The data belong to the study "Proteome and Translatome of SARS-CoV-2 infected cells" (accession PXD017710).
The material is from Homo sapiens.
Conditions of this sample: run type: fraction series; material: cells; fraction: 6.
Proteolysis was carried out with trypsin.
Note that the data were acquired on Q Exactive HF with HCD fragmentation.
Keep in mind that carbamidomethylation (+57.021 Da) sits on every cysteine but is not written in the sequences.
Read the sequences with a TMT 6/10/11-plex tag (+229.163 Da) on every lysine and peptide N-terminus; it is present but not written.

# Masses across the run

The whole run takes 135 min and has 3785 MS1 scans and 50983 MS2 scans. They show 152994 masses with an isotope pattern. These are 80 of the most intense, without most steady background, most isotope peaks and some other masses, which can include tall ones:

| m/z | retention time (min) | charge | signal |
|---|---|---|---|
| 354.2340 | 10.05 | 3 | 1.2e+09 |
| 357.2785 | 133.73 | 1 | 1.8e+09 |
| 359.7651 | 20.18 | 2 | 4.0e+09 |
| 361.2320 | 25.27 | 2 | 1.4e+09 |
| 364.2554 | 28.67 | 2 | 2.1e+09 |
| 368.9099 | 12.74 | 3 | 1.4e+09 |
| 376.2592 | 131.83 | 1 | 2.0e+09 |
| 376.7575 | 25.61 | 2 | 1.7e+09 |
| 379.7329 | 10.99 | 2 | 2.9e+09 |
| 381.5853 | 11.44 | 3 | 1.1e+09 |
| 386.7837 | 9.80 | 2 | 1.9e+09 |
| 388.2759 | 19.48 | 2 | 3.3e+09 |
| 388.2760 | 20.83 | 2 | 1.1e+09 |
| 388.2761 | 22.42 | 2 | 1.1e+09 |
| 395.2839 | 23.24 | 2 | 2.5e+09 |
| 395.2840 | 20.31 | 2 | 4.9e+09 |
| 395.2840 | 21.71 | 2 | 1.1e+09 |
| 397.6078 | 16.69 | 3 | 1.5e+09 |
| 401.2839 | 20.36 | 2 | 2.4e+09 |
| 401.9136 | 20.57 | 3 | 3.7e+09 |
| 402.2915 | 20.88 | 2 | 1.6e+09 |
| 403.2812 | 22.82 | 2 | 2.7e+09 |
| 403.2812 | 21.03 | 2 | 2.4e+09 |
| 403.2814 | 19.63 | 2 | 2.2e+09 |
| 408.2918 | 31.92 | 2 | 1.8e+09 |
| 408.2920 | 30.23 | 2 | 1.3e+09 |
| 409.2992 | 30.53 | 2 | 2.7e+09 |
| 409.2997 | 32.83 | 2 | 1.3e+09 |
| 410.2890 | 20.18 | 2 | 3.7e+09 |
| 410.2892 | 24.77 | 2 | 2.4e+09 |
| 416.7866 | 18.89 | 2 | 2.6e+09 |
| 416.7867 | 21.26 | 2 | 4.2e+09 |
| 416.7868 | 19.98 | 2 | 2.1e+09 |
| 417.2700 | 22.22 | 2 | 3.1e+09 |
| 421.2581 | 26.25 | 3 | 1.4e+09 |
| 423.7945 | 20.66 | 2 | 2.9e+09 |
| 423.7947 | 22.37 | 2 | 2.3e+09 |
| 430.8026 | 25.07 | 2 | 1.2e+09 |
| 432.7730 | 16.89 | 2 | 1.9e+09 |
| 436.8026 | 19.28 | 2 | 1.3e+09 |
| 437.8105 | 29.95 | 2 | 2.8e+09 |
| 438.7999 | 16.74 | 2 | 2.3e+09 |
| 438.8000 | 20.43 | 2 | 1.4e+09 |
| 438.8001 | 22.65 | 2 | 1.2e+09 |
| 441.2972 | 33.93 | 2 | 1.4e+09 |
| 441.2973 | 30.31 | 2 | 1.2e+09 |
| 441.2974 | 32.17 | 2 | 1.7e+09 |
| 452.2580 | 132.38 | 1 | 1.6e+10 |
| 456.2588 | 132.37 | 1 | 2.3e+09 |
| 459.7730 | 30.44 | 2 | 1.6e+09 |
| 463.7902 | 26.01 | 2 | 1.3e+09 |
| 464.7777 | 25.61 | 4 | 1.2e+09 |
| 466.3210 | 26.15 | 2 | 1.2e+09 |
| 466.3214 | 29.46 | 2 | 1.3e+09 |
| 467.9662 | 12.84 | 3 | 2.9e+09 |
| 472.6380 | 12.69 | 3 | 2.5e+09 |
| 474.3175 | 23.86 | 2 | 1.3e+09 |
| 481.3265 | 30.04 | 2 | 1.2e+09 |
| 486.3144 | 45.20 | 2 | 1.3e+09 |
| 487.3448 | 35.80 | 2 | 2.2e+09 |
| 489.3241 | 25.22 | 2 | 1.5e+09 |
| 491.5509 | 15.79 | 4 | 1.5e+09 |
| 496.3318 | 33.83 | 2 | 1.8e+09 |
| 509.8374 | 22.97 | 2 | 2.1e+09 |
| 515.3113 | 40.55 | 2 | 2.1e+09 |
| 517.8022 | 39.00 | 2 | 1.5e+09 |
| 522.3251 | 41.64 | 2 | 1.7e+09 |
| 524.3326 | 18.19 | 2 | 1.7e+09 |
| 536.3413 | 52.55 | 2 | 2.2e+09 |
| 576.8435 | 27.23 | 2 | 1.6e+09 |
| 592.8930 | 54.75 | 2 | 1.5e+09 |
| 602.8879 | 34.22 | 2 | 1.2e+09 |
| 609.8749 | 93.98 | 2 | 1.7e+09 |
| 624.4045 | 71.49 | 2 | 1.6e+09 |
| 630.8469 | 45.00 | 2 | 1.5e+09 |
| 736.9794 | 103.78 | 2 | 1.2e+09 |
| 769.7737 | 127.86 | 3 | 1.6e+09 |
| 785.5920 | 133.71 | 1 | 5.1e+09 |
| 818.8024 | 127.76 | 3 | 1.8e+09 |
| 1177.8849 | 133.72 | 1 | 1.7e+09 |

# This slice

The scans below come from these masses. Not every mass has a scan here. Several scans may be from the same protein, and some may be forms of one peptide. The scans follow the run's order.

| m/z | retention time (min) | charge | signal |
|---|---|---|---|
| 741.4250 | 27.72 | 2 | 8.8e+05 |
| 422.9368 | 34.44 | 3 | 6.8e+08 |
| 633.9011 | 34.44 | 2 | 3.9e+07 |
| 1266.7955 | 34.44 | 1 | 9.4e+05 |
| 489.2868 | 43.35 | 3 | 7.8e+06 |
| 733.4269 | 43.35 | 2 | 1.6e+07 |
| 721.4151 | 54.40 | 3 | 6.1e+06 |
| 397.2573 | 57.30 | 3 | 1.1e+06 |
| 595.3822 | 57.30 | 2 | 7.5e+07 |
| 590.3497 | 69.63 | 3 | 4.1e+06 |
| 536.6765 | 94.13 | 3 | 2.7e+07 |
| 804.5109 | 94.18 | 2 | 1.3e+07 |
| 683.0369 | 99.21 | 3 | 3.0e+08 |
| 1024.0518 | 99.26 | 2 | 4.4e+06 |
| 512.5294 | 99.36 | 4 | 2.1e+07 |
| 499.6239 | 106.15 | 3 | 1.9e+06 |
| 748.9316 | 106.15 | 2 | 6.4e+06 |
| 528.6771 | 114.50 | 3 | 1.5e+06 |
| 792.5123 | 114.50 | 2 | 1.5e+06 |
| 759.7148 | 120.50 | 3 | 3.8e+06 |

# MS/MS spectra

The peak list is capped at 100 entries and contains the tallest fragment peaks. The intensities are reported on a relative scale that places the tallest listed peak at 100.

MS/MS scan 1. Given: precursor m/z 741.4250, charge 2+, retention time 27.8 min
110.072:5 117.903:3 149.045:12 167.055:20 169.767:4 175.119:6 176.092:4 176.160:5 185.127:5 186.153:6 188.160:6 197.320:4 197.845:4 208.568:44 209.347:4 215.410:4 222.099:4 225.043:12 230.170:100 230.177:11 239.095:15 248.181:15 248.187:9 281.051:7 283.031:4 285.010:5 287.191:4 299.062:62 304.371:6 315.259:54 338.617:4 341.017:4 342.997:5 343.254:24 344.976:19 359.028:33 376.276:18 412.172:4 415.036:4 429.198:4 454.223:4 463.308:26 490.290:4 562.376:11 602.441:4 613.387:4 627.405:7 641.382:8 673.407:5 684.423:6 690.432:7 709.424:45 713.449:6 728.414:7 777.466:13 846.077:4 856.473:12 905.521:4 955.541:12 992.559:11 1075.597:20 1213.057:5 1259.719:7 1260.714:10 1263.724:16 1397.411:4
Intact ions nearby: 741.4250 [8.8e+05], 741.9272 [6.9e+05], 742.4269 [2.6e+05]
Proposed peptides:
* IM(ox)SQSQVSK (confidence 99%)
Labelled peaks:
tag ion: 230.170
a(1): 315.259
b(1): 343.254
y(1): 376.276
y(2): 463.308
b(2): 490.290
y(3): 562.376
b(4)-CH4SO: 641.382
y(4)-NH3: 673.407
y(4): 690.432
precursor-CH4SO++: 709.424
b(5)-CH4SO: 728.414
y(5): 777.466
b(6)-CH4SO: 856.473
y(6): 905.521
b(7)-CH4SO: 955.541
y(7): 992.559
y(8)-CH4SO: 1075.597

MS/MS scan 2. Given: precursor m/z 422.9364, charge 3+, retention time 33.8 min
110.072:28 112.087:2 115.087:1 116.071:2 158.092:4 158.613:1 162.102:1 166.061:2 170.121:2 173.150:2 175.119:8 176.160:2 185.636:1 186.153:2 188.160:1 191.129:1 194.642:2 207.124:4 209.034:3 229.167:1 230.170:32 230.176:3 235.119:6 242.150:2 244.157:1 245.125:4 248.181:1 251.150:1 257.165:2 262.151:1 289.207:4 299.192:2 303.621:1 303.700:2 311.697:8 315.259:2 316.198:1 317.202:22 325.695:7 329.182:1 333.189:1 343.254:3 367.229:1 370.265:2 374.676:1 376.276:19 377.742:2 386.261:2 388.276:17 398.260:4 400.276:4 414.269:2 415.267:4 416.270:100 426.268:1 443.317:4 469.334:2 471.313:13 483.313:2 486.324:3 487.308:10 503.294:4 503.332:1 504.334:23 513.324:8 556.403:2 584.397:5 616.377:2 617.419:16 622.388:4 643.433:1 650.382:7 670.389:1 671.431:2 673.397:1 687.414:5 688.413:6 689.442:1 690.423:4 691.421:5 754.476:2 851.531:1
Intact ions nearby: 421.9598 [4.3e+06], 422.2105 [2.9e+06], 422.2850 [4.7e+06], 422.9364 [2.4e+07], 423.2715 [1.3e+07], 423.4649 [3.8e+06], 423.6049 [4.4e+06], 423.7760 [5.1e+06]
Proposed peptides:
* SVPHLQK (confidence 99%)
Labelled peaks:
imm(H): 110.072
PH-CO internal: 207.124
tag ion: 230.170
PH internal: 235.119
LQ internal: 242.150
y(2)-NH3++: 244.157
HL internal: 251.150
a(1): 289.207
b(1): 317.202
b(4)++: 325.695
y(1): 376.276
y(4)++: 377.742
a(2): 388.276
b(2)-H2O: 398.260
b(2): 416.270
y(5)++: 426.268
y(2)-H2O: 486.324
y(2)-NH3: 487.308
y(2): 504.334
b(3): 513.324
y(3): 617.419
a(4): 622.388
b(4): 650.382
y(4): 754.476
y(5): 851.531

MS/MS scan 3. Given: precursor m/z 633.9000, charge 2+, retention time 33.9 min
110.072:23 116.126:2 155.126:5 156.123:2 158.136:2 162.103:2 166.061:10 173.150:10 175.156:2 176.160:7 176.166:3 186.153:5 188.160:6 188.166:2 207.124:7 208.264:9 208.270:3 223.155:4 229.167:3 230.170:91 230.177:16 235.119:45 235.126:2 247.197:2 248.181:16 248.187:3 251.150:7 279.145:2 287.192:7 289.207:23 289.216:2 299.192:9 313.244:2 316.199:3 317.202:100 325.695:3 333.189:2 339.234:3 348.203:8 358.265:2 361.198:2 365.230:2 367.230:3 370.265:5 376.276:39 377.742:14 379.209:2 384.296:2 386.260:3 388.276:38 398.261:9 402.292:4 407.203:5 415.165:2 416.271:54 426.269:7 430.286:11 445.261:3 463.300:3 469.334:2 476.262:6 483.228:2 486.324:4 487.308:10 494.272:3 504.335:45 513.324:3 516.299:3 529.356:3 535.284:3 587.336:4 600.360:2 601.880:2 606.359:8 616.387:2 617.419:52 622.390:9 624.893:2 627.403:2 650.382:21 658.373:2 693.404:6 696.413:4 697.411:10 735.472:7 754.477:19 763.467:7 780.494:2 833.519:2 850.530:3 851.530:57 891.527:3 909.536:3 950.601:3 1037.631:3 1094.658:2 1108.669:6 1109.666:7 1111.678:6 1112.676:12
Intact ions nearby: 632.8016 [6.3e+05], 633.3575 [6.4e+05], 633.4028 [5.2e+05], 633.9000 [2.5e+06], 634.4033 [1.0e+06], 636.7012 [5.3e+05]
Same neutral mass as scan 2, at another charge and at about the same time. The peaks in common include scan 2's b(4)++, y(1), y(2), y(3), y(4), y(4)++, y(5) and y(5)++.
Proposed peptides:
* SVPHLQK (confidence 99%)
Labelled peaks:
imm(H): 110.072
PH-CO internal: 207.124
HL-CO internal: 223.155
tag ion: 230.170
PH internal: 235.119
HL internal: 251.150
a(1): 289.207
b(1): 317.202
b(4)++: 325.695
PHL internal: 348.203
y(1)-H2O: 358.265
y(1): 376.276
y(4)++: 377.742
HLQ internal: 379.209
a(2): 388.276
b(2)-H2O: 398.261
b(2): 416.271
y(5)++: 426.269
PHLQ internal: 476.262
y(2)-H2O: 486.324
y(2)-NH3: 487.308
y(2): 504.335
b(3): 513.324
y(3): 617.419
a(4): 622.390
precursor-H2O++: 624.893
b(4): 650.382
a(5): 735.472
y(4): 754.477
b(5): 763.467
y(5): 851.530
b(6): 891.527
y(6): 950.601

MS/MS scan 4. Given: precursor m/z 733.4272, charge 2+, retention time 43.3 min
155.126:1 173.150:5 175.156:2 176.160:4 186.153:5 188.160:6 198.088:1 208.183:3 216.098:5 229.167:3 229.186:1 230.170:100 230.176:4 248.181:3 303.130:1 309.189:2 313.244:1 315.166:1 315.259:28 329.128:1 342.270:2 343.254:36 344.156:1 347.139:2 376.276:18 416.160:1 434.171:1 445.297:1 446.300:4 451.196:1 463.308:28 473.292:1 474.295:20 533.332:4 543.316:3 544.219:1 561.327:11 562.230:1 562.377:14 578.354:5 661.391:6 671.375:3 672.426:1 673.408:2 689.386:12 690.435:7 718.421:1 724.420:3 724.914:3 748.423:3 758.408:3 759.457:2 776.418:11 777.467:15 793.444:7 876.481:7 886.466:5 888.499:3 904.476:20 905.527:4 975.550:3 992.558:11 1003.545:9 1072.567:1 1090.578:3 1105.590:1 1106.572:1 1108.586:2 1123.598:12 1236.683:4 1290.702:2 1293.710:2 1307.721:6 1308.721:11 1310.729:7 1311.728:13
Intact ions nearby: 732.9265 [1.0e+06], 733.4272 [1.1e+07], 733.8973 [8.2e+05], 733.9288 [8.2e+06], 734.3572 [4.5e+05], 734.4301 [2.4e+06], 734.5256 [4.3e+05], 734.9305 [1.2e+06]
Relative to scan 1, the neutral mass is about 16.00 Da lighter. Shared peaks include scan 1's b(1), y(1), y(2), y(3), y(4), y(5), y(6) and y(7). Moved by the same mass: scan 1's b(2) to 474.295.
Proposed peptides:
* IMSQSQVSK (confidence 99%)
Labelled peaks:
SQ-H2O internal: 198.088
SQ internal: 216.098
tag ion: 230.170
SQS internal: 303.130
SQV internal: 315.166
a(1): 315.259
MSQ-H2O internal: 329.128
b(1): 343.254
QSQ internal: 344.156
MSQ internal: 347.139
y(1): 376.276
MSQS internal: 434.171
y(2)-H2O: 445.297
a(2): 446.300
y(2): 463.308
b(2): 474.295
a(3): 533.332
b(3)-H2O: 543.316
b(3): 561.327
y(3): 562.377
a(4): 661.391
b(4)-H2O: 671.375
y(4)-H2O: 672.426
y(4)-NH3: 673.408
b(4): 689.386
y(4): 690.435
precursor-H2O++: 724.420
precursor-NH3++: 724.914
a(5): 748.423
b(5)-H2O: 758.408
y(5)-H2O: 759.457
b(5): 776.418
y(5): 777.467
a(6): 876.481
b(6)-H2O: 886.466
y(6)-NH3: 888.499
b(6): 904.476
y(6): 905.527
a(7): 975.550
y(7): 992.558
b(7): 1003.545
b(8)-H2O: 1072.567
b(8): 1090.578
y(8)-H2O: 1105.590
y(8)-NH3: 1106.572
y(8): 1123.598

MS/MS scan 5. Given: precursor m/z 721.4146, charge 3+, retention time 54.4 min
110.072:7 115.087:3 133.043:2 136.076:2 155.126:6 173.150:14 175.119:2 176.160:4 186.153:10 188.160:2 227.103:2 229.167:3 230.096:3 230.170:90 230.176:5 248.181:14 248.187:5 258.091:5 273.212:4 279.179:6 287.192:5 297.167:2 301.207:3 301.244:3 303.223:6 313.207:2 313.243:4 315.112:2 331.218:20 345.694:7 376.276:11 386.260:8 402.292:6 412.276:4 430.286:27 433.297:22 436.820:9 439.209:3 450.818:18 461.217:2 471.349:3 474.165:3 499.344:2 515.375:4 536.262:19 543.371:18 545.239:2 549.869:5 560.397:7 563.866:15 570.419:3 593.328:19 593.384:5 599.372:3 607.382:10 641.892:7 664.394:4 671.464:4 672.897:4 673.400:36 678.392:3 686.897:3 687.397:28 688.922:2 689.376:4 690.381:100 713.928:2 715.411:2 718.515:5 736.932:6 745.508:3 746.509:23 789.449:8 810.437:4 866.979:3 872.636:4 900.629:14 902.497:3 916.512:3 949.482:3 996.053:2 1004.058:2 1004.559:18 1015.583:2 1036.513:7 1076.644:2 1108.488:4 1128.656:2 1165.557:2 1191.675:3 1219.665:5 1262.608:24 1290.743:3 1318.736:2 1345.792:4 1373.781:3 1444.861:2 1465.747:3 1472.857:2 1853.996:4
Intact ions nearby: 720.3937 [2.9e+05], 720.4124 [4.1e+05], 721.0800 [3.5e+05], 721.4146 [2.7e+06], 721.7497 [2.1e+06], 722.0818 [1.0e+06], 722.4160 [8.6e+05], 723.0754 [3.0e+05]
Proposed peptides:
* TVIKPESCVPCGK (confidence 99%)
Labelled peaks:
imm(C(cam)): 133.043
PE internal: 227.103
PC-CO internal: 230.096
tag ion: 230.170
PC internal: 258.091
y(3)++: 297.167
a(1): 303.223
PCG internal: 315.112
b(1): 331.218
y(4)++: 345.694
y(1): 376.276
a(2): 402.292
b(2)-H2O: 412.276
b(2): 430.286
y(2): 433.297
b(4)++: 450.818
IK internal: 471.349
PESC internal: 474.165
b(5)++: 499.344
a(3): 515.375
b(3): 543.371
b(6)++: 563.866
VIK internal: 570.419
y(3): 593.328
b(7)++: 607.382
b(8)-H2O++: 678.392
b(8)++: 687.397
y(4): 690.381
precursor-H2O+++: 715.411
b(9)++: 736.932
y(5): 789.449
y(10)++: 810.437
y(11)++: 866.979
a(4): 872.636
b(4): 900.629
y(12)++: 916.512
y(6): 949.482
y(7): 1036.513
y(8): 1165.557
y(9): 1262.608
a(8): 1345.792
b(8): 1373.781
a(9): 1444.861
b(9): 1472.857

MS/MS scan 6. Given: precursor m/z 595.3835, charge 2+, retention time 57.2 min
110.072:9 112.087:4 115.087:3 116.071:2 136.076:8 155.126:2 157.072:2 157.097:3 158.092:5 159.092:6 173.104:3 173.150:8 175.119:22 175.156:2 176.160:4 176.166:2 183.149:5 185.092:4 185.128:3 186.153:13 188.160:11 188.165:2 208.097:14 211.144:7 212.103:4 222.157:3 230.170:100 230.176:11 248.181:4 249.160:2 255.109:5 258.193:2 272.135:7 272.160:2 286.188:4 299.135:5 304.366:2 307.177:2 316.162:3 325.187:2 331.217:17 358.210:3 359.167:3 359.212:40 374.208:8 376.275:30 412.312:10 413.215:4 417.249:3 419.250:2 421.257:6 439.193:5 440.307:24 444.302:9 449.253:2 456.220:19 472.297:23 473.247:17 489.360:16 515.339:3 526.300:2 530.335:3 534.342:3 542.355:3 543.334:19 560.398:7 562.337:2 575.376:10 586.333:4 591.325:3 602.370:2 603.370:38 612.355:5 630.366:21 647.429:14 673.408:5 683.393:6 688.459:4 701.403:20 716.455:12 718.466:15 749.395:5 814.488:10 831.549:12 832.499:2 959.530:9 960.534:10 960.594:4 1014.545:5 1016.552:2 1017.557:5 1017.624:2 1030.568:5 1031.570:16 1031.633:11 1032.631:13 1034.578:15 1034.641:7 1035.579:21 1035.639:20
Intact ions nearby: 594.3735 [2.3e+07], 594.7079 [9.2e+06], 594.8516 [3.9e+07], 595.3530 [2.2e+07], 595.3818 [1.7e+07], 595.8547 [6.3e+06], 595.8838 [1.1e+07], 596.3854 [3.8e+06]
Proposed peptides:
* ELASALK (confidence 85%)
* ELASAIK (confidence 10%)
Leucine and isoleucine cannot be told apart here.
Labelled peaks, assuming the first:
tag ion: 230.170
LAS internal: 272.160
a(1): 331.217
b(1): 359.212
y(1): 376.275
a(2): 444.302
b(2): 472.297
y(2): 489.360
a(3): 515.339
b(3): 543.334
y(3): 560.398
a(4): 602.370
b(4)-H2O: 612.355
b(4): 630.366
y(4): 647.429
a(5): 673.408
b(5)-H2O: 683.393
b(5): 701.403
y(5): 718.466
b(6): 814.488
y(6): 831.549

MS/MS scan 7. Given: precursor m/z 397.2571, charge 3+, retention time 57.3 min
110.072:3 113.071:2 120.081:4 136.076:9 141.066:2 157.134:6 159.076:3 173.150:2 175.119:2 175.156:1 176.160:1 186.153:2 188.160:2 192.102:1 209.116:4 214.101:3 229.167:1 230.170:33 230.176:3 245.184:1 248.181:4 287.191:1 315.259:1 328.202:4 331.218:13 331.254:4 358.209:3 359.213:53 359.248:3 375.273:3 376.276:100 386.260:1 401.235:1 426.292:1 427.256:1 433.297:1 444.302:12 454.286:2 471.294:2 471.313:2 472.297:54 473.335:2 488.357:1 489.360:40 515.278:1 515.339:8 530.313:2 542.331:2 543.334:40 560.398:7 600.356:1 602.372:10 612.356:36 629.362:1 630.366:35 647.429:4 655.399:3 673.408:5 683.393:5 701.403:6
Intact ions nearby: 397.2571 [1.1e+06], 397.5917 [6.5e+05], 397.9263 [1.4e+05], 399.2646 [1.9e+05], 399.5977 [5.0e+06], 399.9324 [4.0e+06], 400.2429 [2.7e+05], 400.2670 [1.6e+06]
The same neutral mass as scan 6, in a different charge state and at about the same time. Shared peaks include scan 6's b(2), b(3), b(4), b(5), y(1), y(2), y(3) and y(4).
Proposed peptides:
* ELASALK (confidence 85%)
* ELASAIK (confidence 10%)
Leucine and isoleucine cannot be told apart here.
Labelled peaks, assuming the first:
AS-H2O internal: 141.066
AS internal: 159.076
tag ion: 230.170
y(2)++: 245.184
a(1): 331.218
b(1): 359.213
y(1)-NH3: 359.248
y(1): 376.276
a(2): 444.302
b(2)-H2O: 454.286
b(2): 472.297
y(2): 489.360
a(3): 515.339
b(3): 543.334
y(3): 560.398
a(4): 602.372
b(4)-H2O: 612.356
b(4): 630.366
y(4): 647.429
a(5): 673.408
b(5)-H2O: 683.393
b(5): 701.403

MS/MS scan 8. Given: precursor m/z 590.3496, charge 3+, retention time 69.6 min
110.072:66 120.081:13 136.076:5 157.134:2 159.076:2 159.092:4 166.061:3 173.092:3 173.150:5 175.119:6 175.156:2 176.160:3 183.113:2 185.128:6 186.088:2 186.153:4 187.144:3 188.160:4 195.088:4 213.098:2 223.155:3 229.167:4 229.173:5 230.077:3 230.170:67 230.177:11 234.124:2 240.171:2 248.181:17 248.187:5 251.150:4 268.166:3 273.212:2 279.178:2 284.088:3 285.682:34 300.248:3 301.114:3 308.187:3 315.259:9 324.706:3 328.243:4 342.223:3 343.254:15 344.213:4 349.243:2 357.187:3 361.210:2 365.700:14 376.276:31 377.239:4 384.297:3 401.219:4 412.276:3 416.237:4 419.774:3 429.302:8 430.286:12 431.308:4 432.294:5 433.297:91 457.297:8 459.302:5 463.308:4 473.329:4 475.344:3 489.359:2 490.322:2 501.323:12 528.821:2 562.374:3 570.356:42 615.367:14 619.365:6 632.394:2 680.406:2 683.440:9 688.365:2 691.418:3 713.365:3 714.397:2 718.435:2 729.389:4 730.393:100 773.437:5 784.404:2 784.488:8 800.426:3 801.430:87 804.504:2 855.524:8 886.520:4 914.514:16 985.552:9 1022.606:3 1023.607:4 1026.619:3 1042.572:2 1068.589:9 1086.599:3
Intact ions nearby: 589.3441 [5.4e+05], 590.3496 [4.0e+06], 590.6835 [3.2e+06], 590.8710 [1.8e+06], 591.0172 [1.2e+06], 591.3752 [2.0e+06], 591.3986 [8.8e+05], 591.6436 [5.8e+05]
Proposed peptides:
* ISANDAIATLHGK (confidence 99%)
Labelled peaks:
imm(H): 110.072
AI-CO internal: 157.134
SA internal: 159.076
AT internal: 173.092
AI internal: 185.128
AN internal: 186.088
HG internal: 195.088
LH-CO internal: 223.155
ND internal: 230.077
tag ion: 230.170
LH internal: 251.150
y(3)++: 285.682
AND internal: 301.114
a(1): 315.259
y(4)++: 342.223
b(1): 343.254
y(1): 376.276
b(2)-H2O: 412.276
b(2): 430.286
y(2): 433.297
a(3): 473.329
b(3): 501.323
y(3): 570.356
b(4): 615.367
y(4): 683.440
b(5)-NH3: 713.365
b(5): 730.393
a(6): 773.437
b(6)-NH3: 784.404
y(5): 784.488
b(6): 801.430
y(6): 855.524
a(7): 886.520
b(7): 914.514
b(8): 985.552
b(9)-H2O: 1068.589
b(9): 1086.599

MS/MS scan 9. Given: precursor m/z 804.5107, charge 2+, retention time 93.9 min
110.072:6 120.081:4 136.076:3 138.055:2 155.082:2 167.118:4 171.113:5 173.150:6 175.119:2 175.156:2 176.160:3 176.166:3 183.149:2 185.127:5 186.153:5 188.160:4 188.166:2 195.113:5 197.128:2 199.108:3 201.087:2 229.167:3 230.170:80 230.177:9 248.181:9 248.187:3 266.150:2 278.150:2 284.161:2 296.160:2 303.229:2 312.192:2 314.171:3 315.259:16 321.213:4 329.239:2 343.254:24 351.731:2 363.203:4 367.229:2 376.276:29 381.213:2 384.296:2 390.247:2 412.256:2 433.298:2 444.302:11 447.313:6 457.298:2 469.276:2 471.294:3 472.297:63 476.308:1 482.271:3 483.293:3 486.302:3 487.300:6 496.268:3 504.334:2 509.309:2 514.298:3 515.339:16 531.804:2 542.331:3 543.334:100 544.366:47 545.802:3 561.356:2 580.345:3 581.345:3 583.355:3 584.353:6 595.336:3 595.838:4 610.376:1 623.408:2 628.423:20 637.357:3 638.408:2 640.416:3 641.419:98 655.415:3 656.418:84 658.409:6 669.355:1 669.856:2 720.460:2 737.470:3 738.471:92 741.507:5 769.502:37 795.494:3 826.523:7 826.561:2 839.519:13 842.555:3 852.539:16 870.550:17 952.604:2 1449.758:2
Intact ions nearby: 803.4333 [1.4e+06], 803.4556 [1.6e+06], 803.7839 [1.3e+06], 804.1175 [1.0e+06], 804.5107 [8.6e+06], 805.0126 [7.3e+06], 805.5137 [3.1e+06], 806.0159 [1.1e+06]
Proposed peptides:
* LEAIITPPPAK (confidence 99%)
Labelled peaks:
PP-CO internal: 167.118
TP-CO internal: 171.113
AI internal: 185.127
PP internal: 195.113
TP internal: 199.108
EA internal: 201.087
tag ion: 230.170
PPA internal: 266.150
TPP-H2O internal: 278.150
TPP internal: 296.160
ITP internal: 312.192
EAI internal: 314.171
a(1): 315.259
b(1): 343.254
PPPA internal: 363.203
y(1): 376.276
a(2): 444.302
y(2): 447.313
b(2): 472.297
a(3): 515.339
b(3): 543.334
y(3): 544.366
y(4)-H2O: 623.408
a(4): 628.423
b(4)-H2O: 638.408
y(4): 641.419
b(4): 656.418
y(5): 738.471
a(5): 741.507
b(5): 769.502
y(6): 839.519
a(6): 842.555
b(6)-H2O: 852.539
b(6): 870.550
y(7): 952.604

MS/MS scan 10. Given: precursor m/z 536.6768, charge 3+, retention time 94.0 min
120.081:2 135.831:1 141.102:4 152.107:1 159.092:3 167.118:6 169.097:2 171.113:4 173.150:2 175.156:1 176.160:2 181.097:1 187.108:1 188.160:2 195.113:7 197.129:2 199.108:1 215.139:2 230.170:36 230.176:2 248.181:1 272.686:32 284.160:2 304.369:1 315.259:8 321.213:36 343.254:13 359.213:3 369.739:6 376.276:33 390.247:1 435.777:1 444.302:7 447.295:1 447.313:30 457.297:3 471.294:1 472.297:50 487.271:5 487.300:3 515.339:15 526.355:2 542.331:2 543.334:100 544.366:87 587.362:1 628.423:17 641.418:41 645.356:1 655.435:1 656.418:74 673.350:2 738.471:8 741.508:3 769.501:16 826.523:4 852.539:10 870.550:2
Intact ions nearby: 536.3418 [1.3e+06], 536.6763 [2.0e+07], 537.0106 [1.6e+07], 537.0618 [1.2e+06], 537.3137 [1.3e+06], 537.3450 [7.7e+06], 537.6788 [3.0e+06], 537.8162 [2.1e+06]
The same neutral mass as scan 9, in a different charge state and at about the same time. Shared peaks include scan 9's b(4), b(5), b(6), y(1), y(2), y(3), y(4) and y(5).
Proposed peptides:
* LEAIITPPPAK (confidence 99%)
Labelled peaks:
PA-CO internal: 141.102
PP-CO internal: 167.118
PA internal: 169.097
TP-CO internal: 171.113
TP-H2O internal: 181.097
PP internal: 195.113
IT-H2O internal: 197.129
TP internal: 199.108
IT internal: 215.139
tag ion: 230.170
y(3)++: 272.686
a(1): 315.259
y(4)++: 321.213
b(1): 343.254
y(5)++: 369.739
y(1): 376.276
a(2): 444.302
y(2): 447.313
b(2): 472.297
a(3): 515.339
y(3)-H2O: 526.355
b(3): 543.334
y(3): 544.366
a(4): 628.423
y(4): 641.418
b(4): 656.418
y(5): 738.471
a(5): 741.508
b(5): 769.501
b(6)-H2O: 852.539
b(6): 870.550

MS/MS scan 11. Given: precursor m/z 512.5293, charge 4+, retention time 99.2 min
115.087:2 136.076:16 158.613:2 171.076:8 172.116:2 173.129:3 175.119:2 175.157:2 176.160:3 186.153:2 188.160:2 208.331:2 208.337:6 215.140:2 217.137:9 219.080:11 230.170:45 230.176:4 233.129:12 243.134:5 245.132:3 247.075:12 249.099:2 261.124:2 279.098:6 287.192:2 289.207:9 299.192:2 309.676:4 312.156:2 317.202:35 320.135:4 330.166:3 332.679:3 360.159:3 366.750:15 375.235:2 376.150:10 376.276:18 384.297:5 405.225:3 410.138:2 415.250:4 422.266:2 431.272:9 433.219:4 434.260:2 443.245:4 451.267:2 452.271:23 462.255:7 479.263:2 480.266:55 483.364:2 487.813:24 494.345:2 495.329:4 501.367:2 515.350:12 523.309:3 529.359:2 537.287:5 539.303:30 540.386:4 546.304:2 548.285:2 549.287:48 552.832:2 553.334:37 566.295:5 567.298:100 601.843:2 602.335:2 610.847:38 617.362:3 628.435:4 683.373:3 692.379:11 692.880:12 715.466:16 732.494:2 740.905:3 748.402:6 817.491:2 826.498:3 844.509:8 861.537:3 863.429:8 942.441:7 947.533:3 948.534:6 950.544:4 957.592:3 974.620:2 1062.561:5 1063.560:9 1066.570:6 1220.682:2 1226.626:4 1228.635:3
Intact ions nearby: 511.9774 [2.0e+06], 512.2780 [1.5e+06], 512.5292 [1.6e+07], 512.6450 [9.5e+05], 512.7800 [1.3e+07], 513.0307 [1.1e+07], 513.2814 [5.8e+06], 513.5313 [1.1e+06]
Proposed peptides:
* SYSPYDMLESIRK (confidence 99%)
Labelled peaks:
imm(Y): 136.076
LE-CO internal: 215.140
ML-CO internal: 217.137
DM-CO internal: 219.080
tag ion: 230.170
PY-CO internal: 233.129
LE internal: 243.134
ML internal: 245.132
DM internal: 247.075
PY internal: 261.124
YD internal: 279.098
a(1): 289.207
LES-H2O internal: 312.156
b(1): 317.202
LES internal: 330.166
DML internal: 360.159
y(4)++: 366.750
PYD internal: 376.150
y(1): 376.276
YDM internal: 410.138
y(5)-H2O++: 422.266
y(5)++: 431.272
a(2): 452.271
b(2)-H2O: 462.255
b(2): 480.266
y(6)++: 487.813
y(2)-NH3: 515.350
a(3): 539.303
b(3)-H2O: 549.287
y(7)++: 553.334
b(3): 567.298
y(8)-H2O++: 601.843
y(8)-NH3++: 602.335
y(8)++: 610.847
y(3)-NH3: 628.435
y(9)-H2O++: 683.373
y(9)++: 692.379
y(9)++ isotope: 692.880
y(4)-NH3: 715.466
y(4): 732.494
y(10)++: 740.905
y(5)-NH3: 844.509
y(5): 861.537
b(6): 942.441
y(6)-NH3: 957.592
y(6): 974.620
y(8): 1220.682

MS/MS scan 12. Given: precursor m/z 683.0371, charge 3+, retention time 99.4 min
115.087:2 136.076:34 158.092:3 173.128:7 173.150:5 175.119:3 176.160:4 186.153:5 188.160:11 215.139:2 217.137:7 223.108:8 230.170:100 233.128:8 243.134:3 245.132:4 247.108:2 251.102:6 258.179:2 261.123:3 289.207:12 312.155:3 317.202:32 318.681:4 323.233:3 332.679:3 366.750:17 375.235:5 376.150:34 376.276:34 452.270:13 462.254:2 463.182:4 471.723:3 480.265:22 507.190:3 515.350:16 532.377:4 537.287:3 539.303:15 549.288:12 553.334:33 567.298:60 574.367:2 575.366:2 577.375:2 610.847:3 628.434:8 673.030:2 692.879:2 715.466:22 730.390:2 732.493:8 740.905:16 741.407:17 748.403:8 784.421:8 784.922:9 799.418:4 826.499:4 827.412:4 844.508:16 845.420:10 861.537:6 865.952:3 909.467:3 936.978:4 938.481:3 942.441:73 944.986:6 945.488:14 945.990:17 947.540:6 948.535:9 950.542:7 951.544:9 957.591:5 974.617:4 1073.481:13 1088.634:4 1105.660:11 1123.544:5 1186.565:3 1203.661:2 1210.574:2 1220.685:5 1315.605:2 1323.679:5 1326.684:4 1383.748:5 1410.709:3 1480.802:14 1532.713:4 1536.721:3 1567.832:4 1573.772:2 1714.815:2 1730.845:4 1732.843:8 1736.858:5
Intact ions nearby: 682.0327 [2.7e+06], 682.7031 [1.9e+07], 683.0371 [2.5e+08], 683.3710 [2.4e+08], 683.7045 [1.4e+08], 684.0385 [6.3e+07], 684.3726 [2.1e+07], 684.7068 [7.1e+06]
The same neutral mass as scan 11, in a different charge state and at about the same time. The peaks in common include scan 11's y(4), y(4)++, y(5), y(6), y(7)++, y(8), y(8)++ and y(10)++.
Proposed peptides:
* SYSPYDMLESIRK (confidence 99%)
Labelled peaks:
imm(Y): 136.076
LE-CO internal: 215.139
ML-CO internal: 217.137
YS-CO internal: 223.108
tag ion: 230.170
PY-CO internal: 233.128
LE internal: 243.134
ML internal: 245.132
YS internal: 251.102
y(2)-NH3++: 258.179
PY internal: 261.123
a(1): 289.207
b(1): 317.202
y(3)++: 323.233
y(4)++: 366.750
PYD internal: 376.150
y(1): 376.276
a(2): 452.270
b(2)-H2O: 462.254
SPYD internal: 463.182
b(2): 480.265
PYDM internal: 507.190
y(2)-NH3: 515.350
y(2): 532.377
a(3): 539.303
b(3)-H2O: 549.288
y(7)++: 553.334
b(3): 567.298
y(8)++: 610.847
y(3)-NH3: 628.434
y(4)-NH3: 715.466
y(4): 732.493
y(10)++: 740.905
y(10)++ isotope: 741.407
y(11)++: 784.421
y(11)++ isotope: 784.922
a(5): 799.418
b(5): 827.412
y(5)-NH3: 844.508
y(5): 861.537
y(12)++: 865.952
b(6): 942.441
y(6)-NH3: 957.591
y(6): 974.617
b(7): 1073.481
y(7)-NH3: 1088.634
y(7): 1105.660
b(8): 1186.565
y(8)-NH3: 1203.661
y(8): 1220.685
b(9): 1315.605
y(9): 1383.748
y(10): 1480.802
y(11): 1567.832

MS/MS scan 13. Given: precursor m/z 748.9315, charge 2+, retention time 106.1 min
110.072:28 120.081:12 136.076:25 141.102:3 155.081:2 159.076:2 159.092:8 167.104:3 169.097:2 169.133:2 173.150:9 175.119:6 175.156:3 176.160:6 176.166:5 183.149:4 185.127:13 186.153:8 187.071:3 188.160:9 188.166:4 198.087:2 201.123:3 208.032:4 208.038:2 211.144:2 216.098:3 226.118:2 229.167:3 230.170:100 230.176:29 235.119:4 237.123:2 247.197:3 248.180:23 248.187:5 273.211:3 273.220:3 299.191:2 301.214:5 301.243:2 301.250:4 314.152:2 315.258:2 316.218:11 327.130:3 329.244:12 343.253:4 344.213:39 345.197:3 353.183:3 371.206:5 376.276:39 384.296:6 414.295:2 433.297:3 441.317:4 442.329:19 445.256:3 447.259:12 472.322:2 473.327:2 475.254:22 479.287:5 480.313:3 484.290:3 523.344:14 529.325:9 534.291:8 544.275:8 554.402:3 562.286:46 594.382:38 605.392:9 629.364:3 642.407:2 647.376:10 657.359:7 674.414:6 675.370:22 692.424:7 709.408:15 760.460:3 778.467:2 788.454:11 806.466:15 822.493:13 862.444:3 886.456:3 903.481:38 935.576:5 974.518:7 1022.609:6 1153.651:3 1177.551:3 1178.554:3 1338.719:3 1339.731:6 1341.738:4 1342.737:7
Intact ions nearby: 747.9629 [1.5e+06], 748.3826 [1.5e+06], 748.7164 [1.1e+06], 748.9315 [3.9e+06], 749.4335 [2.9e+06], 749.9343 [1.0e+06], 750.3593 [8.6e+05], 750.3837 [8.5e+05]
Proposed peptides:
* NMSIIDAFK (confidence 99%)
Labelled peaks:
imm(F): 120.081
DA-CO internal: 159.076
DA internal: 187.071
SI internal: 201.123
tag ion: 230.170
a(1): 316.218
b(1): 344.213
y(1): 376.276
a(2): 447.259
b(2): 475.254
y(2): 523.344
a(3): 534.291
b(3)-H2O: 544.275
b(3): 562.286
y(3): 594.382
a(4): 647.376
b(4)-H2O: 657.359
b(4): 675.370
y(4): 709.408
a(5): 760.460
b(5): 788.454
y(5): 822.493
b(6)-NH3: 886.456
b(6): 903.481
y(6): 935.576
b(7): 974.518
y(7): 1022.609
y(8): 1153.651

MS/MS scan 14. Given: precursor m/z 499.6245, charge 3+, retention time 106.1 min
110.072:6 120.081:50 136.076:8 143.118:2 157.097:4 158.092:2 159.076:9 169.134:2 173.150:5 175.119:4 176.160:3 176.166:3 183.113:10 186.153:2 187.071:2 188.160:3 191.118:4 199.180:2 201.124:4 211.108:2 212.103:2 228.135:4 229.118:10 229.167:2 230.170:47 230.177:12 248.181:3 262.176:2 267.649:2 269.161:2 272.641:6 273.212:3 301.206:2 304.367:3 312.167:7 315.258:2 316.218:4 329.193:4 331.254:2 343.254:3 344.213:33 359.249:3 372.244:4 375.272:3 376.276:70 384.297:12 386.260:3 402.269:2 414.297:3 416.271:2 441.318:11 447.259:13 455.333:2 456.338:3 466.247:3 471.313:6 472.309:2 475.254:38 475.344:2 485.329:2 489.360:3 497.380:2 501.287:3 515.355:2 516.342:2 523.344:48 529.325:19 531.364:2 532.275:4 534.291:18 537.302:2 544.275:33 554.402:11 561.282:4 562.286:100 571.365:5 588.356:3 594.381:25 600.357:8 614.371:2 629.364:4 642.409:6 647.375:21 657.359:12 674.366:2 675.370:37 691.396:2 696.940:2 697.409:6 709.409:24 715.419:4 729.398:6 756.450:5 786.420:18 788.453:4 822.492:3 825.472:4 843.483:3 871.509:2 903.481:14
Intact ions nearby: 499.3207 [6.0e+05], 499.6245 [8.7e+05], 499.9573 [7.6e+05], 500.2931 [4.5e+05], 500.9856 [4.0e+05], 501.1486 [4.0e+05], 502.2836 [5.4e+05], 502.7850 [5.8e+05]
Same neutral mass as scan 13, in a different charge state and at about the same time. Shared peaks include that scan's b(4), b(5), b(6), y(1), y(2), y(3), y(4) and y(5).
Proposed peptides:
* NMSIIDAFK (confidence 99%)
Labelled peaks:
imm(F): 120.081
DA-CO internal: 159.076
SI-H2O internal: 183.113
DA internal: 187.071
SI internal: 201.124
ID internal: 229.118
tag ion: 230.170
y(2)++: 262.176
a(1): 316.218
b(1): 344.213
y(1)-NH3: 359.249
y(1): 376.276
a(2): 447.259
b(2): 475.254
y(2): 523.344
a(3): 534.291
b(3)-H2O: 544.275
b(3): 562.286
y(3): 594.381
a(4): 647.375
b(4)-H2O: 657.359
b(4): 675.370
y(4)-H2O: 691.396
y(4): 709.409
b(5): 788.453
y(5): 822.492
b(6): 903.481

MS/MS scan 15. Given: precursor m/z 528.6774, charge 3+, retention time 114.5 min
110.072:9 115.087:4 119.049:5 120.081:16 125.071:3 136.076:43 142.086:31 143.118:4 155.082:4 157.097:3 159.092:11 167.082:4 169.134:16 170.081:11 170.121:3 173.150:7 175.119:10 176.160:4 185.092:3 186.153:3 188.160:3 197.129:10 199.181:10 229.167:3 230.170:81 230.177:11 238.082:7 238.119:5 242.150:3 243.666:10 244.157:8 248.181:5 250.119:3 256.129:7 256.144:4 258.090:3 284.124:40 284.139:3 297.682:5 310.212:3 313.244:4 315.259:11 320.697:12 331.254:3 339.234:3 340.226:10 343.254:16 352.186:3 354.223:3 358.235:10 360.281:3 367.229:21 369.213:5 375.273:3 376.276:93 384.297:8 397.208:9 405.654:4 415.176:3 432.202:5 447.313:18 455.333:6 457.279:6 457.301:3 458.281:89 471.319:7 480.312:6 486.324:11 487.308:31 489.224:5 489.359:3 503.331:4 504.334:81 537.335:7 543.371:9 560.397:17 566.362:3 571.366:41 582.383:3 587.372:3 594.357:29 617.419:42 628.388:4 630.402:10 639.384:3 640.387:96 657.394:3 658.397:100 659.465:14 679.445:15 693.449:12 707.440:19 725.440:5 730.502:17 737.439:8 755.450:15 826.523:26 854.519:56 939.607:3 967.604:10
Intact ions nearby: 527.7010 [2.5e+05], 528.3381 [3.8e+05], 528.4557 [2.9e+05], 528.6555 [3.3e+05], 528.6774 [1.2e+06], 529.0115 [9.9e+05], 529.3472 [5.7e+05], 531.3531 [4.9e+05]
Proposed peptides:
* IDISPVLLQK (confidence 99%)
Labelled peaks:
SP-CO internal: 157.097
SP-H2O internal: 167.082
PV-CO internal: 169.134
SP internal: 185.092
PV internal: 197.129
tag ion: 230.170
LQ internal: 242.150
y(2)-NH3++: 244.157
PVL internal: 310.212
a(1): 315.259
b(1): 343.254
y(1): 376.276
b(2): 458.281
y(2)-H2O: 486.324
y(2)-NH3: 487.308
y(2): 504.334
a(3): 543.371
b(3): 571.366
y(3): 617.419
a(4): 630.402
b(4)-H2O: 640.387
b(4): 658.397
y(4): 730.502
b(5)-H2O: 737.439
b(5): 755.450
a(6): 826.523
b(6): 854.519
a(7): 939.607
b(7): 967.604

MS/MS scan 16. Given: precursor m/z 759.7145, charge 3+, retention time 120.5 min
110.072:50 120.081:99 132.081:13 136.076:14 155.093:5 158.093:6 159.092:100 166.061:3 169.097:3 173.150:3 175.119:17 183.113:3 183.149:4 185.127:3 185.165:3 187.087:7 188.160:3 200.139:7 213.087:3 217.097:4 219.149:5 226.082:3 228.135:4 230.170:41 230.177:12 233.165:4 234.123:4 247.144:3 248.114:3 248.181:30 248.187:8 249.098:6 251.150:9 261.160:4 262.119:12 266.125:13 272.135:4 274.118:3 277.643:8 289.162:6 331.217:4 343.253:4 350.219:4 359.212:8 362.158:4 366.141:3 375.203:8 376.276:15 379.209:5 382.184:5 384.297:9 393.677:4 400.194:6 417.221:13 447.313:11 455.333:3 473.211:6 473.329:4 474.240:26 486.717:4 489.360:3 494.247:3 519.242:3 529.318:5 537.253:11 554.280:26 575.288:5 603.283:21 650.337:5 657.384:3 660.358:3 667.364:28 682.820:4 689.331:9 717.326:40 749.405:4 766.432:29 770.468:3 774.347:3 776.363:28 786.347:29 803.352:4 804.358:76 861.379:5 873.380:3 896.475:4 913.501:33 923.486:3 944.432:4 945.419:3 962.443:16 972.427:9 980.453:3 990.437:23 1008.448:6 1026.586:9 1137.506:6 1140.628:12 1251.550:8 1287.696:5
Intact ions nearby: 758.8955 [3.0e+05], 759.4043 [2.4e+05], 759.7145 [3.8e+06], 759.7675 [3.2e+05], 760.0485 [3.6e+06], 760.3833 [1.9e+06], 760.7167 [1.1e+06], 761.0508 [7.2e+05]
Proposed peptides:
* EDENSWFNLFVIHQNR (confidence 99%)
Labelled peaks:
imm(H): 110.072
imm(F): 120.081
y(1)-NH3: 158.093
imm(W): 159.092
y(1): 175.119
NL-CO internal: 200.139
FV-CO internal: 219.149
NL internal: 228.135
tag ion: 230.170
LF-CO internal: 233.165
FN-CO internal: 234.123
FV internal: 247.144
IH internal: 251.150
LF internal: 261.160
FN internal: 262.119
HQ internal: 266.125
y(2)-NH3: 272.135
SW internal: 274.118
y(4)++: 277.643
y(2): 289.162
a(1): 331.217
VIH internal: 350.219
b(1): 359.212
y(6)-NH3++: 375.203
IHQ internal: 379.209
y(3)-NH3: 400.194
y(3): 417.221
b(2): 474.240
y(4)-NH3: 537.253
y(4): 554.280
a(3): 575.288
b(3): 603.283
y(5)-NH3: 650.337
y(5): 667.364
a(4): 689.331
b(4): 717.326
y(6)-NH3: 749.405
y(6): 766.432
a(5): 776.363
b(5)-H2O: 786.347
b(5): 804.358
y(7)-NH3: 896.475
y(7): 913.501
a(6): 962.443
b(6)-H2O: 972.427
b(6): 990.437
y(8): 1026.586
b(7): 1137.506
y(9): 1140.628
b(8): 1251.550
y(10): 1287.696

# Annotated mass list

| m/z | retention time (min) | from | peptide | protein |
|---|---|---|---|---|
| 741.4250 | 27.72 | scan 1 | IM(ox)SQSQVSK | MRE11 |
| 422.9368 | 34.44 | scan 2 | SVPHLQK | ANXA2 (or a close relative) |
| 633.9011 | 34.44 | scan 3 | SVPHLQK | ANXA2 (or a close relative) |
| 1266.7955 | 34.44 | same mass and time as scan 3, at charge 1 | SVPHLQK | ANXA2 (or a close relative) |
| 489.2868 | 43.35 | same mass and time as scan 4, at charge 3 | IMSQSQVSK | MRE11 |
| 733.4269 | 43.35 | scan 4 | IMSQSQVSK | MRE11 |
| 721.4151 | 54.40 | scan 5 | TVIKPESCVPCGK | RACGAP1 |
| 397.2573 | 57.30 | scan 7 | ELASALK | ANXA2 (or a close relative) |
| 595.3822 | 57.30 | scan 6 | ELASALK | ANXA2 (or a close relative) |
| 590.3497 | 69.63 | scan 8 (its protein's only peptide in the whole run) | ISANDAIATLHGK | RBM45 (rests on one peptide) |
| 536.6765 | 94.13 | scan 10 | LEAIITPPPAK | MACROH2A1 |
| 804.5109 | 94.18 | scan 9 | LEAIITPPPAK | MACROH2A1 |
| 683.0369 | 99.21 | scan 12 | SYSPYDMLESIRK | ANXA2 (or a close relative) |
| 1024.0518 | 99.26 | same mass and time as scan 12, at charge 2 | SYSPYDMLESIRK | ANXA2 (or a close relative) |
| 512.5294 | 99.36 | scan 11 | SYSPYDMLESIRK | ANXA2 (or a close relative) |
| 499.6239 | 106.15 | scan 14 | NMSIIDAFK | MRE11 |
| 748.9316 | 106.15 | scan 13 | NMSIIDAFK | MRE11 |
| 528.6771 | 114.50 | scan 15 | IDISPVLLQK | MRE11 |
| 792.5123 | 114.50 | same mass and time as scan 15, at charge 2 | IDISPVLLQK | MRE11 |
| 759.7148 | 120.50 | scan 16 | EDENSWFNLFVIHQNR | MRE11 |

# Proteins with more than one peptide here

- Scans 1, 4, 13, 14, 15 and 16: 4 peptides of Double-strand break repair protein MRE11 (MRE11, P49959). These scans cover residues 162-171, 205-220, 617-625 and 674-682 of its 708 residues.
- Scans 2, 3, 6, 7, 11 and 12: 3 peptides of Annexin A2 (ANXA2, P07355). These scans cover residues 82-88, 221-227 and 234-246 of its 339 residues. Each could also come from a close relative.